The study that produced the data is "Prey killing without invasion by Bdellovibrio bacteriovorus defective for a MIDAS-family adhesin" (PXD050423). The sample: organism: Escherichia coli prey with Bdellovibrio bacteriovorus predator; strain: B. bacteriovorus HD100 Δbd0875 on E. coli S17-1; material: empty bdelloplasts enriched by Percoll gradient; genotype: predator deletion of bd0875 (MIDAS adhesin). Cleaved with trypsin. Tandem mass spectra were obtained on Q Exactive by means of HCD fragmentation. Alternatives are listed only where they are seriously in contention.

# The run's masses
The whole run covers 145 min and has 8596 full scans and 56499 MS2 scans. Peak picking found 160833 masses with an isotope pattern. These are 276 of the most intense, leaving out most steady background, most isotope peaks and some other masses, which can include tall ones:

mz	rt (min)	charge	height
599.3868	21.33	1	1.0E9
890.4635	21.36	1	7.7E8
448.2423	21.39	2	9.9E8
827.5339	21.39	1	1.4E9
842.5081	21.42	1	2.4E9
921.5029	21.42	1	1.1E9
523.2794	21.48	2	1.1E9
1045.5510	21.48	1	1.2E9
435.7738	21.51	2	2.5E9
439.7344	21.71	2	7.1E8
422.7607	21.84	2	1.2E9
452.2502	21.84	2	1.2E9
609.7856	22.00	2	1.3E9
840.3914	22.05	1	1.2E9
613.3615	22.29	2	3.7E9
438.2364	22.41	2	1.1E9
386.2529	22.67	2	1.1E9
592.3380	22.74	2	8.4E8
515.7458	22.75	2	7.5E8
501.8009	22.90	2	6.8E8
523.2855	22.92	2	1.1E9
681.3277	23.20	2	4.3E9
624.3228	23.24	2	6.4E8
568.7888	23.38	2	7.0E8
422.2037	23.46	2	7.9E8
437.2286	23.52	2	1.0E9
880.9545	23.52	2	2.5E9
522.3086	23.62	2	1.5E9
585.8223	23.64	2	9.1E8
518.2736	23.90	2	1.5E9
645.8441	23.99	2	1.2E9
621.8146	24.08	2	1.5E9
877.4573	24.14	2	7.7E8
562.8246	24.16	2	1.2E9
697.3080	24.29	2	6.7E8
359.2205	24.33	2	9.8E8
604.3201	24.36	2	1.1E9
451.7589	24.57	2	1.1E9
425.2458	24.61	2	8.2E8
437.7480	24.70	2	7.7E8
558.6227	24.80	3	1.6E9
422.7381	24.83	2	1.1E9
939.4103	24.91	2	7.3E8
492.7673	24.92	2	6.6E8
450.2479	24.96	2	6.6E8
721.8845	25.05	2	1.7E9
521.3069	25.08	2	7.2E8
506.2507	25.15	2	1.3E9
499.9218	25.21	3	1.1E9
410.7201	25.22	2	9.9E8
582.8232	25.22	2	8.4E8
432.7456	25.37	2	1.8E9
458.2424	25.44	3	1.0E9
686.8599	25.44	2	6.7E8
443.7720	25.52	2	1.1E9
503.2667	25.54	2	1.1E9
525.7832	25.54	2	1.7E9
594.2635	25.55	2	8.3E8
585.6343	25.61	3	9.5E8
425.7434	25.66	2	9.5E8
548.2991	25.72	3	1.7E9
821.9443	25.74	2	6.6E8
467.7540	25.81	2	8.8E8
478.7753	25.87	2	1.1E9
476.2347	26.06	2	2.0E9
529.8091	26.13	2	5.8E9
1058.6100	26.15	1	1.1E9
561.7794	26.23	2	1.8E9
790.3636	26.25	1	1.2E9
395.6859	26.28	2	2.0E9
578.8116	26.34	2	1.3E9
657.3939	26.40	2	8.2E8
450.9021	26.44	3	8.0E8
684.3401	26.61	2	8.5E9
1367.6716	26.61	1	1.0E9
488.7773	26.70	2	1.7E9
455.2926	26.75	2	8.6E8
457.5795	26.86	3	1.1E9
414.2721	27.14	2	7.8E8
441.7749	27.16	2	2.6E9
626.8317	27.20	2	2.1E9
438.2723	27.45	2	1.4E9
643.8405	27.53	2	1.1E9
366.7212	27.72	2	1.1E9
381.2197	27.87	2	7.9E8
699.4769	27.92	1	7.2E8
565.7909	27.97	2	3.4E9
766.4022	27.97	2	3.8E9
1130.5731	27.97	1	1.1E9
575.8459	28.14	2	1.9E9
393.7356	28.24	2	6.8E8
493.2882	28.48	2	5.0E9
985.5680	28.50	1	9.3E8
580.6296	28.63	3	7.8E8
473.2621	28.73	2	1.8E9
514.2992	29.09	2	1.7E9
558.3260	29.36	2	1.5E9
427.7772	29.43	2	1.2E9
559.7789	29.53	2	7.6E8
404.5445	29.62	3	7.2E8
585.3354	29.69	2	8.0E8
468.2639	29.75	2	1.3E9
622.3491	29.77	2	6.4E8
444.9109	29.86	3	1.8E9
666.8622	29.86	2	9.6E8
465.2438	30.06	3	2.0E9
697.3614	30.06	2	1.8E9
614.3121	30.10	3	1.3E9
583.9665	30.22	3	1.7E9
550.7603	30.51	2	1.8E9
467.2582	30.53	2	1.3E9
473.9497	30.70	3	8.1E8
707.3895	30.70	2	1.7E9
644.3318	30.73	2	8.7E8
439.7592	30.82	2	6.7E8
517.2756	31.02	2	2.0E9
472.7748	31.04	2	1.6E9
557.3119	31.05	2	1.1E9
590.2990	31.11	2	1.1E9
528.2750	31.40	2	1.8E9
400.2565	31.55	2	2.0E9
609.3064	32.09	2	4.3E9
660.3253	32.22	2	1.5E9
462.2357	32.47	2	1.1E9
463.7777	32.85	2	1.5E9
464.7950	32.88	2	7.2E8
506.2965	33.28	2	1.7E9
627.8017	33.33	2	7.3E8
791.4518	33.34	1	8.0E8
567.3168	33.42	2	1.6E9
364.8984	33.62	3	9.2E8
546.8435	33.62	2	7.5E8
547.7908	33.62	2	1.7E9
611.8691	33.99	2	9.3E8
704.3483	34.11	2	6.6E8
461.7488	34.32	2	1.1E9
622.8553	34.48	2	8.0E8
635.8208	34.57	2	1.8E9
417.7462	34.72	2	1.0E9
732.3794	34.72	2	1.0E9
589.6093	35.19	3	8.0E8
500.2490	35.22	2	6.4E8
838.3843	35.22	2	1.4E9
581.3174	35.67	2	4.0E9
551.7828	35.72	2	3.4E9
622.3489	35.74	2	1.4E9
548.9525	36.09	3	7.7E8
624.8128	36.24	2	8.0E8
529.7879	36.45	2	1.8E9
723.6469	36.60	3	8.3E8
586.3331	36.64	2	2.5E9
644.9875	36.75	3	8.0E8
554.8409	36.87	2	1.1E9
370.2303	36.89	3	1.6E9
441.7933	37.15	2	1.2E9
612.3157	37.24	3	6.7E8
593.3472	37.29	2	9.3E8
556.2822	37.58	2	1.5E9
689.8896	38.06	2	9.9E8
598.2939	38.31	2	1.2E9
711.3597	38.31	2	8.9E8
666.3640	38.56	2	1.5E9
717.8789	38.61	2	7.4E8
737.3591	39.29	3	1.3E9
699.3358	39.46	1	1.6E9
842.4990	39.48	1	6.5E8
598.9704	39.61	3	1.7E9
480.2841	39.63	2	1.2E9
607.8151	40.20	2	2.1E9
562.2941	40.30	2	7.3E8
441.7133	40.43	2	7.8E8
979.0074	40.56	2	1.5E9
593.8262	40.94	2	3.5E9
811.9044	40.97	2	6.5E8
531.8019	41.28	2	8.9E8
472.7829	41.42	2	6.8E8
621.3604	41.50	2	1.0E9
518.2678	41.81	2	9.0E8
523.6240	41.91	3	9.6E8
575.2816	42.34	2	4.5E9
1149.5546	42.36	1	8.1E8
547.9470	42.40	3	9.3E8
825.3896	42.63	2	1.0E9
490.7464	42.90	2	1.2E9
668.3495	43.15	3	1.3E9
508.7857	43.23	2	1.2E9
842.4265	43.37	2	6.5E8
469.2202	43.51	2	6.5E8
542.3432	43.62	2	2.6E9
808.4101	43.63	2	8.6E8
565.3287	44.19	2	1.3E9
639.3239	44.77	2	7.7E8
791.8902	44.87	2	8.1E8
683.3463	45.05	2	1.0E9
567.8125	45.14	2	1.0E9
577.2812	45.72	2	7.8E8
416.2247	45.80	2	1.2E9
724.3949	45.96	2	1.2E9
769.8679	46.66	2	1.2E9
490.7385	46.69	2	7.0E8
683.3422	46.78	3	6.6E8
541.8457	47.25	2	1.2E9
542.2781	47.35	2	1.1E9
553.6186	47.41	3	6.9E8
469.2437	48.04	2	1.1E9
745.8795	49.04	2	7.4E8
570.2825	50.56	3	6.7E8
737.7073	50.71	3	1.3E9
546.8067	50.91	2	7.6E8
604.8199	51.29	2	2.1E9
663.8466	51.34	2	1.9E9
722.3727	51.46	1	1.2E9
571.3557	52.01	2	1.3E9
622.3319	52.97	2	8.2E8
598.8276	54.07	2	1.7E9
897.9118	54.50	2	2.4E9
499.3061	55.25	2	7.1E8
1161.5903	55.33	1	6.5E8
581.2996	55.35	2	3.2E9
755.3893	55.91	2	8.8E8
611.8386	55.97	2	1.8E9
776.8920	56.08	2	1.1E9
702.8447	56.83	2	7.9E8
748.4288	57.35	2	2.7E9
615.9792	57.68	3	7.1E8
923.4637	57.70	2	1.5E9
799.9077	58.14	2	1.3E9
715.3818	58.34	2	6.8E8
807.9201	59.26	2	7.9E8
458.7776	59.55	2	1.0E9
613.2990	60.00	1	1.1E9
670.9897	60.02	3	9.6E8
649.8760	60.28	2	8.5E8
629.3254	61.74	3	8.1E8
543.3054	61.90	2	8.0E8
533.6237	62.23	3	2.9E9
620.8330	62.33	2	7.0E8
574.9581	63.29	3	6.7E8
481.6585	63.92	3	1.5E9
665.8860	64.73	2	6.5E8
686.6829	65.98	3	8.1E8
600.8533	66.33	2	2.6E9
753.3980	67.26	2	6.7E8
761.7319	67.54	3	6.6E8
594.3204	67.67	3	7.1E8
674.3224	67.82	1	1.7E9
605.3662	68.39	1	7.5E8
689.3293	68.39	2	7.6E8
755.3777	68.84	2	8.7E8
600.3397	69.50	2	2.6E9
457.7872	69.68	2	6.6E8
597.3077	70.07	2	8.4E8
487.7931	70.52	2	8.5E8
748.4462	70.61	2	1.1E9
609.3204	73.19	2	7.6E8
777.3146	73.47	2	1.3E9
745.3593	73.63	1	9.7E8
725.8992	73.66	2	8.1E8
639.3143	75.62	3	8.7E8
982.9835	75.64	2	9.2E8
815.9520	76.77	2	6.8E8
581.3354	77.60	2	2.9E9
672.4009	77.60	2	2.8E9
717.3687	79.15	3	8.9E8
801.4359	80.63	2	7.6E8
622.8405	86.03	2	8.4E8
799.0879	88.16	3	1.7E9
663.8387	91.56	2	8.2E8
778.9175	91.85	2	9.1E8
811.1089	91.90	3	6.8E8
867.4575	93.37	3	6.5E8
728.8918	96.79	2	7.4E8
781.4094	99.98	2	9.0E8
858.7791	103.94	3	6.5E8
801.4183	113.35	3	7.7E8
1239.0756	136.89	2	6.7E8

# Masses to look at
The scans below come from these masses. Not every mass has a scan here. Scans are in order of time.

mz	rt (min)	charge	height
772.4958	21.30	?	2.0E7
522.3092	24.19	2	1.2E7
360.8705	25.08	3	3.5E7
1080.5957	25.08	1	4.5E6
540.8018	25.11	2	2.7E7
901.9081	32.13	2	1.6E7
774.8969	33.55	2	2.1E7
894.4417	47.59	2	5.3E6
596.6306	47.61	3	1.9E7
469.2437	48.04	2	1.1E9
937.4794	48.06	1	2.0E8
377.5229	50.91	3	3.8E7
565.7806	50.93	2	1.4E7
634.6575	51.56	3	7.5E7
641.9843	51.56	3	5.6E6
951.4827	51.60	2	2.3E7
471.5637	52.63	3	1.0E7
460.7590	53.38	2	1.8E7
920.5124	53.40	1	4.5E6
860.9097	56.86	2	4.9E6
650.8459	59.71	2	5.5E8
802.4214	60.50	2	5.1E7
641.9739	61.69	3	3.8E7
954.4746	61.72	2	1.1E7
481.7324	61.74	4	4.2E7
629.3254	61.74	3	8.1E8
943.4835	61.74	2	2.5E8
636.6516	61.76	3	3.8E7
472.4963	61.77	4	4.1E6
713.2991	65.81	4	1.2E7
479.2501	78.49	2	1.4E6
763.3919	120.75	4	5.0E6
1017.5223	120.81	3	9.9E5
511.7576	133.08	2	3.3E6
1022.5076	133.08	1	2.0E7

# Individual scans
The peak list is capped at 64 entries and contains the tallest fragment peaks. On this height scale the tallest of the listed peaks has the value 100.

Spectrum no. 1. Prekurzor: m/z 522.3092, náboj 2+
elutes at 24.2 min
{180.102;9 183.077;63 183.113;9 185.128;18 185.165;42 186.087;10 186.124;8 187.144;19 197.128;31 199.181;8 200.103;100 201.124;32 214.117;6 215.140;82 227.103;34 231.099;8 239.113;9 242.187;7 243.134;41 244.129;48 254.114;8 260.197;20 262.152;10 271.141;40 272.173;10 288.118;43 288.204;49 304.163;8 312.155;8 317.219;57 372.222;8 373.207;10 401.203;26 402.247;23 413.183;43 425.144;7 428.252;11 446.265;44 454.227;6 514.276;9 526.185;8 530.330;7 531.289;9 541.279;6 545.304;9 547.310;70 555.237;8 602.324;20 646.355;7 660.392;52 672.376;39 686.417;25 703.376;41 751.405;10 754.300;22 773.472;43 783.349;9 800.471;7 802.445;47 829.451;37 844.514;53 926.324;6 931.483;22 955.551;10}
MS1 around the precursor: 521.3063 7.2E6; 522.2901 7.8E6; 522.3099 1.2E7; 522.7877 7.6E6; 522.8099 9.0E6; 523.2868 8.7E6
Peptide: AQAIITEGLK 0.99
Identified fragments:
- b2-NH3, 183.077
- b2, 200.103
- y2-H2O, 242.187
- b3-NH3, 254.114
- y2, 260.197
- b3, 271.141
- int TEG, 288.118
- y3, 317.219
- int ITEG, 401.203
- y4-H2O, 428.252
- y4, 446.265
- y5, 547.310
- y6, 660.392
- y7, 773.472
- y8, 844.514
- y9-NH3, 955.551

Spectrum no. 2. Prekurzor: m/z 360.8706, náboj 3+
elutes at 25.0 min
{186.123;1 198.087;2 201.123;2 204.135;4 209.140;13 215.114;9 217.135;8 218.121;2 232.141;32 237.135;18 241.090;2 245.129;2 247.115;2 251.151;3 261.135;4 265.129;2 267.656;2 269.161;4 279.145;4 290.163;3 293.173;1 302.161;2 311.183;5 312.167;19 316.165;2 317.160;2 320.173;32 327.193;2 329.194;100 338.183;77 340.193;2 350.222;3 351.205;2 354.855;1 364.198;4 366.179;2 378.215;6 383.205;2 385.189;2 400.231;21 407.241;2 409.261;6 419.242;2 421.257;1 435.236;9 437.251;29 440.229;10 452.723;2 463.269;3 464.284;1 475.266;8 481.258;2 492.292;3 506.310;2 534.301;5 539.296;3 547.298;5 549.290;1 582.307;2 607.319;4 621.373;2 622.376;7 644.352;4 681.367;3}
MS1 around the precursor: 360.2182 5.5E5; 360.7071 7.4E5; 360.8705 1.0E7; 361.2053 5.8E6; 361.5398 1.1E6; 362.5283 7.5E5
Peptide: SIHVPFAPGR 0.99
Identified fragments:
- b2, 201.123
- int HV-CO, 209.140
- y2-NH3, 215.114
- int PF-CO, 217.135
- y2, 232.141
- int HV, 237.135
- int PF, 245.129
- int IH, 251.151
- b5(2+), 267.656
- y3-H2O, 311.183
- y3-NH3, 312.167
- int PFA, 316.165
- b3-H2O, 320.173
- y3, 329.194
- b3, 338.183
- y4-NH3, 383.205
- y4, 400.231
- b4-H2O, 419.242
- b4, 437.251
- int HVPF, 481.258
- a5, 506.310
- b5, 534.301
- y5, 547.298
- y6, 644.352
- b6, 681.367

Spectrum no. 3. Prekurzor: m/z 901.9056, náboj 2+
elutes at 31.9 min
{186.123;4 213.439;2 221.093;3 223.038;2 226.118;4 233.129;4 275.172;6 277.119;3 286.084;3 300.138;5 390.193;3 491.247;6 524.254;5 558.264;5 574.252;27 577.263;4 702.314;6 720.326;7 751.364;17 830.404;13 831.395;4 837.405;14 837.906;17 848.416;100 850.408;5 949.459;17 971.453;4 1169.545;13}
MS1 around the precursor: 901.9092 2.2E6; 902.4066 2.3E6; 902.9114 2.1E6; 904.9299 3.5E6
Peptide: GNMPAYGYTPPYTDGAK 0.99
Identified fragments:
- int YG, 221.093
- y3, 275.172
- b3-NH3, 286.084
- int MPA, 300.138
- y4, 390.193
- y5, 491.247
- int PPYTD, 574.252
- y13(2+), 702.314
- y7, 751.364
- y8-H2O, 830.404
- y8-NH3, 831.395
- y8, 848.416
- y9, 949.459
- y11, 1169.545

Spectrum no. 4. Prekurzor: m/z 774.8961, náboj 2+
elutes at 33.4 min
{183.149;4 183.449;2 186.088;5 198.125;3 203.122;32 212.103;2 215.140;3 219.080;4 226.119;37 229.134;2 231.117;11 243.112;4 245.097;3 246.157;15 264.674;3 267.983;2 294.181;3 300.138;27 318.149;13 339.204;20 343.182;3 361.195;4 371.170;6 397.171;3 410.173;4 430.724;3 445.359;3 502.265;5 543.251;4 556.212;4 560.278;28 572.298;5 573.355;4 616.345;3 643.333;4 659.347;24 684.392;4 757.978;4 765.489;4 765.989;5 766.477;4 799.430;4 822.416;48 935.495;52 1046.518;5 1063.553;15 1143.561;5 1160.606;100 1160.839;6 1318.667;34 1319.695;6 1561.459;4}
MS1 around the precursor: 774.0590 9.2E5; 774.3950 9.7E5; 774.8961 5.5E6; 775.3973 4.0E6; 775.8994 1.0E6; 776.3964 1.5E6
Peptide: VMSAPQLYVGQEAR 0.99
Identified fragments:
- int GQ, 186.088
- int PQ-CO, 198.125
- a2, 203.122
- int MS, 219.080
- int PQ, 226.119
- y2-NH3, 229.134
- b2, 231.117
- y2, 246.157
- b3-H2O, 300.138
- b3, 318.149
- int PQL, 339.204
- b4-H2O, 371.170
- int PQLY, 502.265
- y5-NH3, 543.251
- y5, 560.278
- y10-NH3(2+), 572.298
- y6, 659.347
- y7, 822.416
- y8, 935.495
- y9, 1063.553
- y10, 1160.606
- y12, 1318.667

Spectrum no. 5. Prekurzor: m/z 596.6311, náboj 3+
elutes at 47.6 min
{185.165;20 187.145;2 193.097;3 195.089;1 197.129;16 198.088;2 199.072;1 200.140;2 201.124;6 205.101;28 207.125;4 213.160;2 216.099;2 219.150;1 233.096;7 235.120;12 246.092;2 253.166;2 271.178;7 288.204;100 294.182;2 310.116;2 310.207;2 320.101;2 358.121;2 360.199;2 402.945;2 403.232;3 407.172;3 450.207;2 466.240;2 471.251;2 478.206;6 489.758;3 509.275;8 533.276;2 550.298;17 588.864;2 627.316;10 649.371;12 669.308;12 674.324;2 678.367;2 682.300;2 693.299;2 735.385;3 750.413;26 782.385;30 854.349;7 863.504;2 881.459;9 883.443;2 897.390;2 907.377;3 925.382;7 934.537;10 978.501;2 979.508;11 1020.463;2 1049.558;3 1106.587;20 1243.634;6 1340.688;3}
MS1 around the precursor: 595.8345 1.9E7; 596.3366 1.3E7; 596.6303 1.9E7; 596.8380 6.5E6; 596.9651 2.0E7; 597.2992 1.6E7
Peptide: TMNTPHGDAITVFDLR 0.99
Identified fragments:
- int HG, 195.089
- int NT-H2O, 198.088
- int TV, 201.124
- a2, 205.101
- int PH-CO, 207.125
- int NT, 216.099
- b2, 233.096
- int PH, 235.120
- int MN, 246.092
- y2-NH3, 271.178
- y2, 288.204
- int HGD, 310.116
- y3, 403.232
- int PHGD, 407.172
- int NTPH, 450.207
- int PHGDA, 478.206
- y4-NH3, 533.276
- y4, 550.298
- y5, 649.371
- b6, 682.300
- y6, 750.413
- b8, 854.349
- y7, 863.504
- a9, 897.390
- b9-H2O, 907.377
- b9, 925.382
- y8, 934.537
- b10-H2O, 1020.463
- y9, 1049.558
- y10, 1106.587
- y11, 1243.634
- y12, 1340.688

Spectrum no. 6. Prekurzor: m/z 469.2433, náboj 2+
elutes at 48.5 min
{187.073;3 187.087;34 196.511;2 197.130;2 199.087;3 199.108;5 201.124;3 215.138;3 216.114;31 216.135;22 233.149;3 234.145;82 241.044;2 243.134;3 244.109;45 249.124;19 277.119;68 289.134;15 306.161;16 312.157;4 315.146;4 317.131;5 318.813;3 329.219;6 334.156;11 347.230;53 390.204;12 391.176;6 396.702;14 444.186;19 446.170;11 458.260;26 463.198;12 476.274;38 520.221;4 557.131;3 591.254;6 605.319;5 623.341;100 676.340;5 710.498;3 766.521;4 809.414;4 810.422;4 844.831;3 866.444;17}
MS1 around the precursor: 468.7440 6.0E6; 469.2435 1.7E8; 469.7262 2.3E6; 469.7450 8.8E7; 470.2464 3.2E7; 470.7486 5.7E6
Peptide: AGWFELSK 0.99
Identified fragments:
- int LS, 201.124
- int EL-CO, 215.138
- int GW-CO, 216.114
- y2-H2O, 216.135
- y2, 234.145
- int EL, 243.134
- int GW, 244.109
- int FE-CO, 249.124
- int FE, 277.119
- int WF-CO, 306.161
- b3, 315.146
- y3-H2O, 329.219
- int WF, 334.156
- y3, 347.230
- int FEL, 390.204
- int GWF, 391.176
- y6-NH3(2+), 396.702
- y4-H2O, 458.260
- int WFE, 463.198
- y4, 476.274
- int GWFE, 520.221
- b5, 591.254
- y5, 623.341
- y6, 809.414
- y7, 866.444

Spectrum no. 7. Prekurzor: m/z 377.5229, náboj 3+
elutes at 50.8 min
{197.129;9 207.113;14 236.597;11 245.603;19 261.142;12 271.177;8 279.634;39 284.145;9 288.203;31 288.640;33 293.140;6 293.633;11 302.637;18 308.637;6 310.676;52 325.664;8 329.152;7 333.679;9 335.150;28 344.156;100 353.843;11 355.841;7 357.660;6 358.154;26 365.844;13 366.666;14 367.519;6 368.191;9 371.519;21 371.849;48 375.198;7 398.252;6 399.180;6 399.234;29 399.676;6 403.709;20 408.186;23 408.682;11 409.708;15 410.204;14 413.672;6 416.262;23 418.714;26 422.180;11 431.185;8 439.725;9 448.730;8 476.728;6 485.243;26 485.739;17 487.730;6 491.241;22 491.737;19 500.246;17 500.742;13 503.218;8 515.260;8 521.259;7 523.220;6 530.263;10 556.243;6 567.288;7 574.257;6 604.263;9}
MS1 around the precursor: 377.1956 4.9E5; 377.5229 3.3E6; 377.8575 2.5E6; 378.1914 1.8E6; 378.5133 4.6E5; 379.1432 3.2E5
Peptide: AYSLLEQLR with a calcium ion in place of two protons (+37.947 Da); the site is not settled 0.90
Identified fragments:
- a2, 207.113
- y2-NH3, 271.177
- y2, 288.203
- y8(3+), 353.843
- precursor-H2O(3+), 371.519
- precursor-NH3(3+), 371.849
- y3-H2O, 398.252
- y3-NH3, 399.234
- y3, 416.262
- y7-H2O(2+), 439.725
- y7(2+), 448.730
- y8-H2O(2+), 521.259
- y8(2+), 530.263

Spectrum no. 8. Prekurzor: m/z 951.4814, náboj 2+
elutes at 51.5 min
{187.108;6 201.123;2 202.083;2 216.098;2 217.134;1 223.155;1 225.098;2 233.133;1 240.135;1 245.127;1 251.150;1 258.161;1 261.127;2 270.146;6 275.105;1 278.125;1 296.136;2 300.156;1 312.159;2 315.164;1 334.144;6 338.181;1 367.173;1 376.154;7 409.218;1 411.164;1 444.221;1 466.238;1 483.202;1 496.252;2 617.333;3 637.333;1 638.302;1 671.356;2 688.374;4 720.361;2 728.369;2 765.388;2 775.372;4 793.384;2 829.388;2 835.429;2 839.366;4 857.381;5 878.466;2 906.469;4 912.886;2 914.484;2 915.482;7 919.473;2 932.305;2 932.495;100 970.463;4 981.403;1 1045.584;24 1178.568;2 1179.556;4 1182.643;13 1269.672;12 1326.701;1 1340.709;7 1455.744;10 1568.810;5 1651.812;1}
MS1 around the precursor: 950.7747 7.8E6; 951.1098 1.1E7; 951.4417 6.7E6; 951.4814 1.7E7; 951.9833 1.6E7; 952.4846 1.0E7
Peptide: SVM[+15.9949]IDASHLPFAQNISR 0.99
Identified fragments:
- b2, 187.108
- int IS, 201.123
- int HL-CO, 223.155
- int SH, 225.098
- int M[+15.9949]I-CO, 233.133
- y2-NH3, 245.127
- int HL, 251.150
- int M[+15.9949]I, 261.127
- b3-CH4SO, 270.146
- int ASH-H2O, 278.125
- int ASH, 296.136
- int IDA, 300.156
- int NIS, 315.164
- b3, 334.144
- int SHL, 338.181
- int M[+15.9949]ID, 376.154
- int ASHL, 409.218
- int DASH, 411.164
- int PFAQ, 444.221
- y5, 617.333
- y6-NH3, 671.356
- y6, 688.374
- y13(2+), 728.369
- b8-CH4SO, 793.384
- a8, 829.388
- b8-H2O, 839.366
- b8, 857.381
- b9-CH4SO, 906.469
- y8-H2O, 914.484
- y8-NH3, 915.482
- y8, 932.495
- b9, 970.463
- y9, 1045.584
- y10, 1182.643
- y11, 1269.672
- y12, 1340.709
- y13, 1455.744
- y14, 1568.810

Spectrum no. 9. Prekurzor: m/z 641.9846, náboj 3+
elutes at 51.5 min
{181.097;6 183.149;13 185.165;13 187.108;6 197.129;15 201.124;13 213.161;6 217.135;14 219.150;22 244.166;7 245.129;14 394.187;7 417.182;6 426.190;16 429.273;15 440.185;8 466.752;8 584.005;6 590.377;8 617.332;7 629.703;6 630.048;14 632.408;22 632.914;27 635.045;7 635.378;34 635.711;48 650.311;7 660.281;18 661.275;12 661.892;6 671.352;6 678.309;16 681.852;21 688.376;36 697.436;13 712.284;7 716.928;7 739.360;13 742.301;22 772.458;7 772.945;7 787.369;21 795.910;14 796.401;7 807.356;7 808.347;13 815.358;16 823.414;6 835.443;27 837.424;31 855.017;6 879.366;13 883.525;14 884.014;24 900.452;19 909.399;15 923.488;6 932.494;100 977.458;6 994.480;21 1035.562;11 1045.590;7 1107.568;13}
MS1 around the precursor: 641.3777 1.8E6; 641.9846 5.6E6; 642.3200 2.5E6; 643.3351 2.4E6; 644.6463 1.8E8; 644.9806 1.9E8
Against scan 8, the neutral mass is about 21.98 Da heavier. Recurring here: scan 8's b2, y5, y6, y8 and y9. Shifted by that mass, divided by the ion's charge: scan 8's b8 to 879.366, y13(2+) to 739.360.
Peptide: SVM[+15.9949]IDASHLPFAQNISR and a sodium ion in place of a proton (+21.982 Da), position not fixed by the fragments 0.90
Identified fragments:
- b2, 187.108
- y2-NH3, 245.129
- b8(2+), 440.185
- y8(2+), 466.752
- y5, 617.332
- y6-NH3, 671.352
- b7-CH4SO, 678.309
- y6, 688.376
- y13(2+), 739.360
- b7, 742.301
- y14(2+), 795.910
- y7, 835.443
- b8, 879.366
- y8, 932.494
- y9, 1045.590

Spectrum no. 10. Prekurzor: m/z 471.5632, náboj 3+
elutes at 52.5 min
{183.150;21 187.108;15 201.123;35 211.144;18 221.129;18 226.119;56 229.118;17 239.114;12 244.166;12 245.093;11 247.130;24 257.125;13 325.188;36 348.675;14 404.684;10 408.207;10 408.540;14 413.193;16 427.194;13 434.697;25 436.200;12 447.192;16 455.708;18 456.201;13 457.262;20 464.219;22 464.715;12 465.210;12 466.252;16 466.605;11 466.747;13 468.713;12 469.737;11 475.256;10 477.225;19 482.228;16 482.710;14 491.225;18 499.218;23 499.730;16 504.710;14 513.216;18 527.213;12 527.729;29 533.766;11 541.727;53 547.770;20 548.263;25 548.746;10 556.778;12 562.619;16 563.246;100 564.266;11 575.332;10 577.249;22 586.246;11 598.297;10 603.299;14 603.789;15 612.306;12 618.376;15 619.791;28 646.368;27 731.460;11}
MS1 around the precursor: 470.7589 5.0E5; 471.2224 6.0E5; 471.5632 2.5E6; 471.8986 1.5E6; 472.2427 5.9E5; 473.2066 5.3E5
Peptide: GDQYPIALEGALK + a calcium ion in place of two protons (+37.947 Da) (site open) 0.35
Identified fragments:
- y9-H2O(2+), 466.252
- y9-NH3(2+), 466.747
- y9(2+), 475.256
- y10(2+), 556.778
- y11-NH3(2+), 612.306

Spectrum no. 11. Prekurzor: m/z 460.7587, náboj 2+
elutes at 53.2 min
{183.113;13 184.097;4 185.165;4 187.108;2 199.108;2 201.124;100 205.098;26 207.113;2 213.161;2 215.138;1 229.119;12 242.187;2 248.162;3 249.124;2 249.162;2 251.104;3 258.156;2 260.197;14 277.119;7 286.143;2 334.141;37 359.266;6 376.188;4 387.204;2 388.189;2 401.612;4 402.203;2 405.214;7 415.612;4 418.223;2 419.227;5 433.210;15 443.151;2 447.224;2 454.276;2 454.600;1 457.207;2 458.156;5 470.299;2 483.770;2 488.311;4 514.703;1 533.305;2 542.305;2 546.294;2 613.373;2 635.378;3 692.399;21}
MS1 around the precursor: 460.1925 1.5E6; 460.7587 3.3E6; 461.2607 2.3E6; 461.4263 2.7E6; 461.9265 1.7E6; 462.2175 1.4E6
Peptide: DLGFEVIK 0.99
Identified fragments:
- int VI-CO, 185.165
- a2, 201.124
- int GF, 205.098
- int VI, 213.161
- b2, 229.119
- y2-H2O, 242.187
- int FE-CO, 249.124
- y2, 260.197
- int FE, 277.119
- b3, 286.143
- int GFE, 334.141
- y3, 359.266
- int FEV, 376.188
- a4, 405.214
- b4, 433.210
- int LGFE, 447.224
- y4-H2O, 470.299
- y4, 488.311
- y5, 635.378
- y6, 692.399

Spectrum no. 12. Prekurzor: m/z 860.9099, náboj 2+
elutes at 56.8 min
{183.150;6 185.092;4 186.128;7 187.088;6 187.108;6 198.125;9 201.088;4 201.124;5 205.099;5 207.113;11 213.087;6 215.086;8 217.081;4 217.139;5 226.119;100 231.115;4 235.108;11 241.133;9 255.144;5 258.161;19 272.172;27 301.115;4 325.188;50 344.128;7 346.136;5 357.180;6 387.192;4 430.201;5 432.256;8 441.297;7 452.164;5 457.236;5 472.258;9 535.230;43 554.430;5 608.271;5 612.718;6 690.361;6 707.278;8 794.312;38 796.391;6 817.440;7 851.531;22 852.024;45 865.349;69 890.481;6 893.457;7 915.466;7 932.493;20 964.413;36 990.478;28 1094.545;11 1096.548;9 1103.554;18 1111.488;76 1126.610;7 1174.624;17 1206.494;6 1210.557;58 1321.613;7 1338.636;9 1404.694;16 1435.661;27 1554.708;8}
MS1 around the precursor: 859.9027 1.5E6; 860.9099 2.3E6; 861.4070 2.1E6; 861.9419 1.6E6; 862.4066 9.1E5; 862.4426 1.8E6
Peptide: WVPQVFVASGDC[+57.0215]AER 0.99
Identified fragments:
- a2, 258.161
- int VPQ, 325.188
- int PQVF, 472.258
- y4, 535.230
- y6, 707.278
- y7, 794.312
- y8, 865.349
- y9, 964.413
- y10, 1111.488
- y11, 1210.557
- y13, 1435.661

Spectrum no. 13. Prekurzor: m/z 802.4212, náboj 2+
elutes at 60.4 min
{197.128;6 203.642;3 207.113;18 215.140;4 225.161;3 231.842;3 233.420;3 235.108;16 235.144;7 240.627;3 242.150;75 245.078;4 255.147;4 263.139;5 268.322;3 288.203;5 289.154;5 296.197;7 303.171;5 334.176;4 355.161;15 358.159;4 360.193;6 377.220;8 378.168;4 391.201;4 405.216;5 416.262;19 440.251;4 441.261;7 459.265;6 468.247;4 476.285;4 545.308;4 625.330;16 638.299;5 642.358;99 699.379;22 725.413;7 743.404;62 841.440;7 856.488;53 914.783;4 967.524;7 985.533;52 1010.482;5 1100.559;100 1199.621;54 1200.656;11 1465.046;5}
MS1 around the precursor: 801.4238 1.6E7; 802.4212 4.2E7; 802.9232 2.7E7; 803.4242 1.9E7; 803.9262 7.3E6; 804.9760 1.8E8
Peptide: GLAYVDELTPEQIR 0.99
Identified fragments:
- int LT-H2O, 197.128
- int AY-CO, 207.113
- int LT, 215.140
- int AY, 235.108
- int YV-CO, 235.144
- b3, 242.150
- int DE, 245.078
- int YV, 263.139
- y2, 288.203
- int AYV, 334.176
- int PEQ, 355.161
- int DEL, 358.159
- a4, 377.220
- int YVD, 378.168
- b4, 405.216
- y3, 416.262
- int PEQI, 468.247
- y4, 545.308
- y5-NH3, 625.330
- y5, 642.358
- y6, 743.404
- y7, 856.488
- y8-H2O, 967.524
- y8, 985.533
- y9, 1100.559
- y10, 1199.621

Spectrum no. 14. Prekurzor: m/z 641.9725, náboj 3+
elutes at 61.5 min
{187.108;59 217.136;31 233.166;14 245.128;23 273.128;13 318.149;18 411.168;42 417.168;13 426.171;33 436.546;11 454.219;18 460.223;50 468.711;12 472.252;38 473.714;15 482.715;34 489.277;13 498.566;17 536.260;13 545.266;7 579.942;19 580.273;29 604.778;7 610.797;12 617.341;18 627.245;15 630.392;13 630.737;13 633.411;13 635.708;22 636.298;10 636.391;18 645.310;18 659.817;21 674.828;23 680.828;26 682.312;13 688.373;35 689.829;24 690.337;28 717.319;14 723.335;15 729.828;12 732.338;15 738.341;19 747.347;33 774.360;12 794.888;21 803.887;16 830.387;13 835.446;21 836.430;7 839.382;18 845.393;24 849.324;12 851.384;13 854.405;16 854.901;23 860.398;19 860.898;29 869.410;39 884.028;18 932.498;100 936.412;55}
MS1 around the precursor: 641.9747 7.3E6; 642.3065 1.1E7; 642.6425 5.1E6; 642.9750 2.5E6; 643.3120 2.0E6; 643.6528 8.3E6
Peptide: not identified

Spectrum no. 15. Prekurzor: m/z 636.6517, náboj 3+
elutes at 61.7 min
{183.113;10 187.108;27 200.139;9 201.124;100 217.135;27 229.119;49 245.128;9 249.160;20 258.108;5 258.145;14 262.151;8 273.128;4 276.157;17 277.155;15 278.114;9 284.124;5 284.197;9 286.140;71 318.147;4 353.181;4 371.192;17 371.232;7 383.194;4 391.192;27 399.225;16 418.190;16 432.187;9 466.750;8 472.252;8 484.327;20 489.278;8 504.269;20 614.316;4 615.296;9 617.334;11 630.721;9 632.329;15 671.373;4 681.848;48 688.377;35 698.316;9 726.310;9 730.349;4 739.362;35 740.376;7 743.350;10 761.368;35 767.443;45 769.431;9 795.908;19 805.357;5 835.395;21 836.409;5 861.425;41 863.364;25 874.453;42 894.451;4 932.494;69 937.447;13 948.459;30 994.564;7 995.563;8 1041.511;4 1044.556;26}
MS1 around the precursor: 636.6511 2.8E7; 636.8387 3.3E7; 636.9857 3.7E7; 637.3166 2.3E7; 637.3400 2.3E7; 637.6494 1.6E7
Against scan 9, the neutral mass is about 16.00 Da lighter. The peaks in common include that scan's b2, y5, y6, y8, y8(2+), y13(2+) and y14(2+). Moved by the same mass, divided by the ion's charge: that scan's b7 to 726.310, b8 to 863.364, b8(2+) to 432.187.
Peptide: SVMIDASHLPFAQNISR, carrying a sodium ion in place of a proton (+21.982 Da) at an undetermined site 0.90
Identified fragments:
- b2, 187.108
- y2-NH3, 245.128
- y2, 262.151
- b3, 318.147
- b8(2+), 432.187
- y8(2+), 466.750
- y4-NH3, 472.252
- y4, 489.278
- y5, 617.334
- y6, 688.377
- a7, 698.316
- b7, 726.310
- y13-H2O(2+), 730.349
- y13(2+), 739.362
- y14(2+), 795.908
- y15(2+), 861.425
- b8, 863.364
- y8, 932.494

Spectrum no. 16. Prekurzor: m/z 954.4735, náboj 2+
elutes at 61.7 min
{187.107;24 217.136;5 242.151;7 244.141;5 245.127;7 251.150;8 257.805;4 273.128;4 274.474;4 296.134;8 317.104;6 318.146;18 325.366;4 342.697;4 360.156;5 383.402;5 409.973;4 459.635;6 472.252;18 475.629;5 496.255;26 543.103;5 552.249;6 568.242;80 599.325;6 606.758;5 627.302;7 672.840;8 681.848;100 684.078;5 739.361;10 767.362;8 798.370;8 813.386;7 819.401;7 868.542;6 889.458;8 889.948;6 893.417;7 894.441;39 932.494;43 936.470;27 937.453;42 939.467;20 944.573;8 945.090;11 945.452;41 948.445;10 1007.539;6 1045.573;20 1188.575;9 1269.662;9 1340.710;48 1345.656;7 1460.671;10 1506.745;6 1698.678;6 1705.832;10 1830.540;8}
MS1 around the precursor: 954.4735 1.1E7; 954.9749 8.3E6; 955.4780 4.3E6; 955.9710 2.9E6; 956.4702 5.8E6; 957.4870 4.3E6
Same neutral mass as scan 15, in a different charge state and at about the same time. The peaks in common include that scan's b2, b3, y8 and y13(2+).
Peptide: SVMIDASHLPFAQNISR, carrying a sodium ion in place of a proton (+21.982 Da) at an undetermined site 0.90
Identified fragments:
- b2, 187.107
- y2-H2O, 244.141
- y2-NH3, 245.127
- int HL, 251.150
- int ASH, 296.134
- b3, 318.146
- y4-NH3, 472.252
- b5, 568.242
- y5-H2O, 599.325
- y13(2+), 739.361
- b14(2+), 767.362
- y8, 932.494
- precursor-H2O(2+), 945.452
- y9, 1045.573
- y11, 1269.662
- y12, 1340.710
- y13-NH3, 1460.671

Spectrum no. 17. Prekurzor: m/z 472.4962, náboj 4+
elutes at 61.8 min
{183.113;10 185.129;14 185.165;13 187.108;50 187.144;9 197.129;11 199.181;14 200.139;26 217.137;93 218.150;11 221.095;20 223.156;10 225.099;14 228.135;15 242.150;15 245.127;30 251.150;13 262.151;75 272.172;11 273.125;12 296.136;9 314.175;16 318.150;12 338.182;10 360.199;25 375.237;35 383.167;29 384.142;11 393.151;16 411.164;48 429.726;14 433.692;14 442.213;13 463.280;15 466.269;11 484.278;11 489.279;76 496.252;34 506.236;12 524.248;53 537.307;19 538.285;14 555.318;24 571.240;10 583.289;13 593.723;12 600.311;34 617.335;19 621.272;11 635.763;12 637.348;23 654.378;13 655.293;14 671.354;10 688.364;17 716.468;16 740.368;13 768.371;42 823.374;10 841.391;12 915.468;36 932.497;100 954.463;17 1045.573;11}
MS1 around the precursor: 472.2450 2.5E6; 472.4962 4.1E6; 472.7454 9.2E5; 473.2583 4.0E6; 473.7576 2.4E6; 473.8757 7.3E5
Peptide: SVMIDASHLPFAQNISR selected as M+1 0.99
Identified fragments:
- b2, 187.108
- y2-NH3, 245.127
- y2, 262.151
- int ASH, 296.136
- b3, 318.150
- int SHL, 338.182
- y3, 375.237
- int DASH, 411.164
- y4, 489.279
- y16(3+), 600.311
- y5, 617.335
- y6-NH3, 671.354
- y6, 688.364
- b8-H2O, 823.374
- b8, 841.391
- y8-NH3, 915.468
- y8, 932.497
- b9, 954.463
- y9, 1045.573

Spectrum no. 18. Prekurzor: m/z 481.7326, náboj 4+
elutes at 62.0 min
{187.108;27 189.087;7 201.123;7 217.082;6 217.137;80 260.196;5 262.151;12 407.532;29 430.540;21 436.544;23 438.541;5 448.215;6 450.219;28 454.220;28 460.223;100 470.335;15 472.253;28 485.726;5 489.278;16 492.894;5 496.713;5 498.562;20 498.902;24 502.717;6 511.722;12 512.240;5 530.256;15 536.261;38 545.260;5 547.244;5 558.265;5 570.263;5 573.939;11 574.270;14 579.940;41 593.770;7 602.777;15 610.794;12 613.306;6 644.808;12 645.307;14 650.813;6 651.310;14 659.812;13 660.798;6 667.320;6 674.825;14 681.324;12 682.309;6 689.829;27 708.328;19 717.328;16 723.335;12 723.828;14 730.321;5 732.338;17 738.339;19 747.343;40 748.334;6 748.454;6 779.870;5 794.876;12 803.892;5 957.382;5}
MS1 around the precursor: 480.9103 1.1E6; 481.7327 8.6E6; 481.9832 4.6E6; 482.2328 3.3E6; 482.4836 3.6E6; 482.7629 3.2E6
Peptide: unassigned

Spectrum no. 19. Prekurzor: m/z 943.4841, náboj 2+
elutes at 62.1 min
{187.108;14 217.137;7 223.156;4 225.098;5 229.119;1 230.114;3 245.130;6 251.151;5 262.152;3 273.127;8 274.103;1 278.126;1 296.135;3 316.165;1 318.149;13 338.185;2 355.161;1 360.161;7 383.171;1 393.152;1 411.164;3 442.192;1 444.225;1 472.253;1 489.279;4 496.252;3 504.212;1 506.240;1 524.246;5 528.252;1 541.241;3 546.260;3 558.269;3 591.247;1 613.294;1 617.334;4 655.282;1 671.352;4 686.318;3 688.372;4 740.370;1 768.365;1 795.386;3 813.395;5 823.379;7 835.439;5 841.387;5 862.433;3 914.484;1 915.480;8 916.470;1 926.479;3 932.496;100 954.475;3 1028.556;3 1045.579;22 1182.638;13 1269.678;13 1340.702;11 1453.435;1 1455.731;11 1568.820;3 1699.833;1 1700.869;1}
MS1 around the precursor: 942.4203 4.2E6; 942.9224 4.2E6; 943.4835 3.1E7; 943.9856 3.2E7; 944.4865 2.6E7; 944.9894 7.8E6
Against scan 8, this peptide measures about 15.99 Da lighter. Shared peaks include that scan's y6, y8, y9, y10, y11, y12, y13 and y14. Shifted by that mass: scan 8's b3 to 318.149, b8 to 841.387, b9 to 954.475.
Peptide: SVMIDASHLPFAQNISR 0.99
Identified fragments:
- b2, 187.108
- int MI-CO, 217.137
- int HL-CO, 223.156
- int SH, 225.098
- int ID, 229.119
- int MI, 245.130
- int HL, 251.151
- y2, 262.152
- int DAS, 274.103
- int ASH-H2O, 278.126
- int ASH, 296.135
- int PFA, 316.165
- b3, 318.149
- int SHL, 338.185
- int MID, 360.161
- int DASH, 411.164
- int PFAQ, 444.225
- y4-NH3, 472.253
- y4, 489.279
- b5-H2O, 528.252
- b5, 546.260
- int PFAQN, 558.269
- y5, 617.334
- y6-NH3, 671.352
- b7-H2O, 686.318
- y6, 688.372
- a8, 813.395
- b8-H2O, 823.379
- y7, 835.439
- b8, 841.387
- y8-H2O, 914.484
- y8-NH3, 915.480
- a9, 926.479
- y8, 932.496
- b9, 954.475
- y9-NH3, 1028.556
- y9, 1045.579
- y10, 1182.638
- y11, 1269.678
- y12, 1340.702
- y13, 1455.731
- y14, 1568.820
- y15, 1699.833

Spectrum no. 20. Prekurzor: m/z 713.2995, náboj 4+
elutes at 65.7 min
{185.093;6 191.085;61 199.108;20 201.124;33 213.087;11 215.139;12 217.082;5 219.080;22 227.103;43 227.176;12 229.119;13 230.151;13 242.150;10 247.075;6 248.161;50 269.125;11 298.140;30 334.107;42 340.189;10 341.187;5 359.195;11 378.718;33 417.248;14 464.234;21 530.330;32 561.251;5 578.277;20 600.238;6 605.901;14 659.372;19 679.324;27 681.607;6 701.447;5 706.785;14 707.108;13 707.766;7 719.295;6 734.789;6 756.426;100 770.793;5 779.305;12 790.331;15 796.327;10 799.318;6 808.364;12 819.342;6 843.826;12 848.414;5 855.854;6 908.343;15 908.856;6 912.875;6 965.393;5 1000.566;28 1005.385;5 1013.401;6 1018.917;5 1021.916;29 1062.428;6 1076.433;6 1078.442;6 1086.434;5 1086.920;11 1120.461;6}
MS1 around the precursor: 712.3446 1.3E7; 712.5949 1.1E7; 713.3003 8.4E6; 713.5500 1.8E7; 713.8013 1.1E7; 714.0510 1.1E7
Peptide: SMDLEQEC[+57.0215]EQLREELNETNSETK and a calcium ion in place of two protons (+37.947 Da), position not fixed by the fragments 0.40
Identified fragments:
- a2, 191.085
- b2, 219.080
- y2-H2O, 230.151
- y2, 248.161
- b3, 334.107
- y3-H2O, 359.195
- y4, 464.234
- y5-NH3, 561.251
- y5, 578.277
- y6, 679.324
- b12-NH3(2+), 770.793
- b12(2+), 779.305
- y7, 808.364
- b13(2+), 843.826
- b14(2+), 908.343
- b16-NH3(2+), 1013.401
- b16(2+), 1021.916
- b17(2+), 1086.434

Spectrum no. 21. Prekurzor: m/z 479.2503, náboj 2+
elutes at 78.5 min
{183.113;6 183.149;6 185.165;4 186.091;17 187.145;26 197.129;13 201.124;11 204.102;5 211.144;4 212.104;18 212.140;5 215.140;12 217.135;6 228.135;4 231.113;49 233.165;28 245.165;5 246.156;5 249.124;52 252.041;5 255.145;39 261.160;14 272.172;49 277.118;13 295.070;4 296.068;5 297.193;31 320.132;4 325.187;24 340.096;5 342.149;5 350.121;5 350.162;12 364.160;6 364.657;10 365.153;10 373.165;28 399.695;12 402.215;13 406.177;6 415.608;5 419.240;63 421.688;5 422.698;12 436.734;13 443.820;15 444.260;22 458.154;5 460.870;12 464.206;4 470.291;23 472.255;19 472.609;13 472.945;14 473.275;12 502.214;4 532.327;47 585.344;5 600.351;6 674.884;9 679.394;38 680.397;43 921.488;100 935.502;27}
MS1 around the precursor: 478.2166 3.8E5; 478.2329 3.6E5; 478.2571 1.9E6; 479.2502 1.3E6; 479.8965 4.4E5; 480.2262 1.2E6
Peptide: not identified

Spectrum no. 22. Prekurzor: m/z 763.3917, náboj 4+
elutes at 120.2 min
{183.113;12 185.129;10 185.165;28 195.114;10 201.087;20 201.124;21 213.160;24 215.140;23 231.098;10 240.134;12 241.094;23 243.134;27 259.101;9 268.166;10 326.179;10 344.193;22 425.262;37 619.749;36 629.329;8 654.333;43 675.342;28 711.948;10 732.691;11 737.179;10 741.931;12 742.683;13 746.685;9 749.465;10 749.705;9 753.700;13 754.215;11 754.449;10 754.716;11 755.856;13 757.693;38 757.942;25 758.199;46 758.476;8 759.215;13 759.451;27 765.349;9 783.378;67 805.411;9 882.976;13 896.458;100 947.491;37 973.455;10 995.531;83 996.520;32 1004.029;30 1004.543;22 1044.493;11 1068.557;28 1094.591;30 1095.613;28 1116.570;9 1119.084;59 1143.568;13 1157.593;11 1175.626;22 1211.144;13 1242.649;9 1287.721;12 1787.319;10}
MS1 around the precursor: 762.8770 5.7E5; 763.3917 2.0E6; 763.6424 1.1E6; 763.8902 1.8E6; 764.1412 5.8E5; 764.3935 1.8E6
Peptide: GGGSLEEALTELETGRADAVVVLENDLHR 0.99
Identified fragments:
- int SL-H2O, 183.113
- int AL, 185.129
- int VL-CO, 185.165
- int EA, 201.087
- int SL, 201.124
- int VL, 213.160
- int LT, 215.140
- int TE, 231.098
- b4-H2O, 241.094
- int LE, 243.134
- b4, 259.101
- y3, 425.262
- y5, 654.333
- y6, 783.378
- y16(2+), 882.976
- y7, 896.458
- y17(2+), 947.491
- y8, 995.531
- y18(2+), 1004.029
- b11, 1044.493
- y19(2+), 1068.557
- y9, 1094.591
- y20(2+), 1119.084
- y21(2+), 1175.626
- y22(2+), 1211.144

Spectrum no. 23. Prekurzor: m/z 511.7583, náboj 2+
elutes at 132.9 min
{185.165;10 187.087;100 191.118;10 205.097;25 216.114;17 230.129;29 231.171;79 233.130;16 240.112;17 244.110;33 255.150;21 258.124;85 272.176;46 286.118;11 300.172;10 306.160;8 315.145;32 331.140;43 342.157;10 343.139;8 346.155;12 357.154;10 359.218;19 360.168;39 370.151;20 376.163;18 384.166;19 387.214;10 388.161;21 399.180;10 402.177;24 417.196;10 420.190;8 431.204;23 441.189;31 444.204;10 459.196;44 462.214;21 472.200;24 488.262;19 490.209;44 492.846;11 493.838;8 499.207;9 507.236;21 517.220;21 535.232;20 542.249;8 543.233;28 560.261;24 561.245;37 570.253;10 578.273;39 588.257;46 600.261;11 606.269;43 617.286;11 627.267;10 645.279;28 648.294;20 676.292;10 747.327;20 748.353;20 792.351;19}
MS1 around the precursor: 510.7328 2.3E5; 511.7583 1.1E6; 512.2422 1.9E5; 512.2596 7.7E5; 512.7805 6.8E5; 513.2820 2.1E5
Peptide: FGSGWAWLV 0.95
Identified fragments:
- b2-H2O, 187.087
- b2, 205.097
- y2, 231.171
- int GWA, 315.145
- b4-H2O, 331.140
- int GSGW, 388.161
- int SGWA, 402.177
- int WAW, 444.204
- a5, 507.236
- b5-H2O, 517.220
- b5, 535.232
- a6, 578.273
- b6-H2O, 588.257
- b6, 606.269
- b7, 792.351

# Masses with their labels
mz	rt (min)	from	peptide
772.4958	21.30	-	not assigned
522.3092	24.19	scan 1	AQAIITEGLK
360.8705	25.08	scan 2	SIHVPFAPGR
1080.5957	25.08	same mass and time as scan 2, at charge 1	SIHVPFAPGR
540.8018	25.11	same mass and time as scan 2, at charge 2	SIHVPFAPGR
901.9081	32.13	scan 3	GNMPAYGYTPPYTDGAK
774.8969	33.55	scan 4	VMSAPQLYVGQEAR
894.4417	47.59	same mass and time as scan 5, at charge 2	TMNTPHGDAITVFDLR
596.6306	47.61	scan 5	TMNTPHGDAITVFDLR
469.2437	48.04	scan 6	AGWFELSK
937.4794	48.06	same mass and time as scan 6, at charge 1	AGWFELSK
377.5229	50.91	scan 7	AYSLLEQLR with a calcium ion in place of two protons (+37.947 Da) (unlocalised)
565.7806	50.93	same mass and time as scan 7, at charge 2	AYSLLEQLR with a calcium ion in place of two protons (+37.947 Da); the site is not settled
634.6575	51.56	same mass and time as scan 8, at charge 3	SVM[+15.9949]IDASHLPFAQNISR
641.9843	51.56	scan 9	SVM[+15.9949]IDASHLPFAQNISR plus a sodium ion in place of a proton (+21.982 Da), site not determined
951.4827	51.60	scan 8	SVM[+15.9949]IDASHLPFAQNISR
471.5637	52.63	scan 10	GDQYPIALEGALK and a calcium ion in place of two protons (+37.947 Da), position not fixed by the fragments (only a guess)
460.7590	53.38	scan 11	DLGFEVIK
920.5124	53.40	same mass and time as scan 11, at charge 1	DLGFEVIK
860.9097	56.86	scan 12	WVPQVFVASGDC[+57.0215]AER
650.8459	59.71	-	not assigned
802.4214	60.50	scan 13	GLAYVDELTPEQIR
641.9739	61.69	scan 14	not assigned
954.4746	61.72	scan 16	SVMIDASHLPFAQNISR with a sodium ion in place of a proton (+21.982 Da); the site is not settled
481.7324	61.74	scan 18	not assigned
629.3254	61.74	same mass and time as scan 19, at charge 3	SVMIDASHLPFAQNISR
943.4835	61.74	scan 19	SVMIDASHLPFAQNISR
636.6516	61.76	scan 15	SVMIDASHLPFAQNISR and a sodium ion in place of a proton (+21.982 Da), position not fixed by the fragments
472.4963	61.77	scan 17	SVMIDASHLPFAQNISR selected as M+1
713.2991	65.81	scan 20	SMDLEQEC[+57.0215]EQLREELNETNSETK + a calcium ion in place of two protons (+37.947 Da) (site open) (only a guess)
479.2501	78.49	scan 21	not assigned
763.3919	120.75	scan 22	GGGSLEEALTELETGRADAVVVLENDLHR
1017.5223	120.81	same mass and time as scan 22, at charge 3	GGGSLEEALTELETGRADAVVVLENDLHR
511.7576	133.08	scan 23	FGSGWAWLV
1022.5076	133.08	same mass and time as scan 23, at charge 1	FGSGWAWLV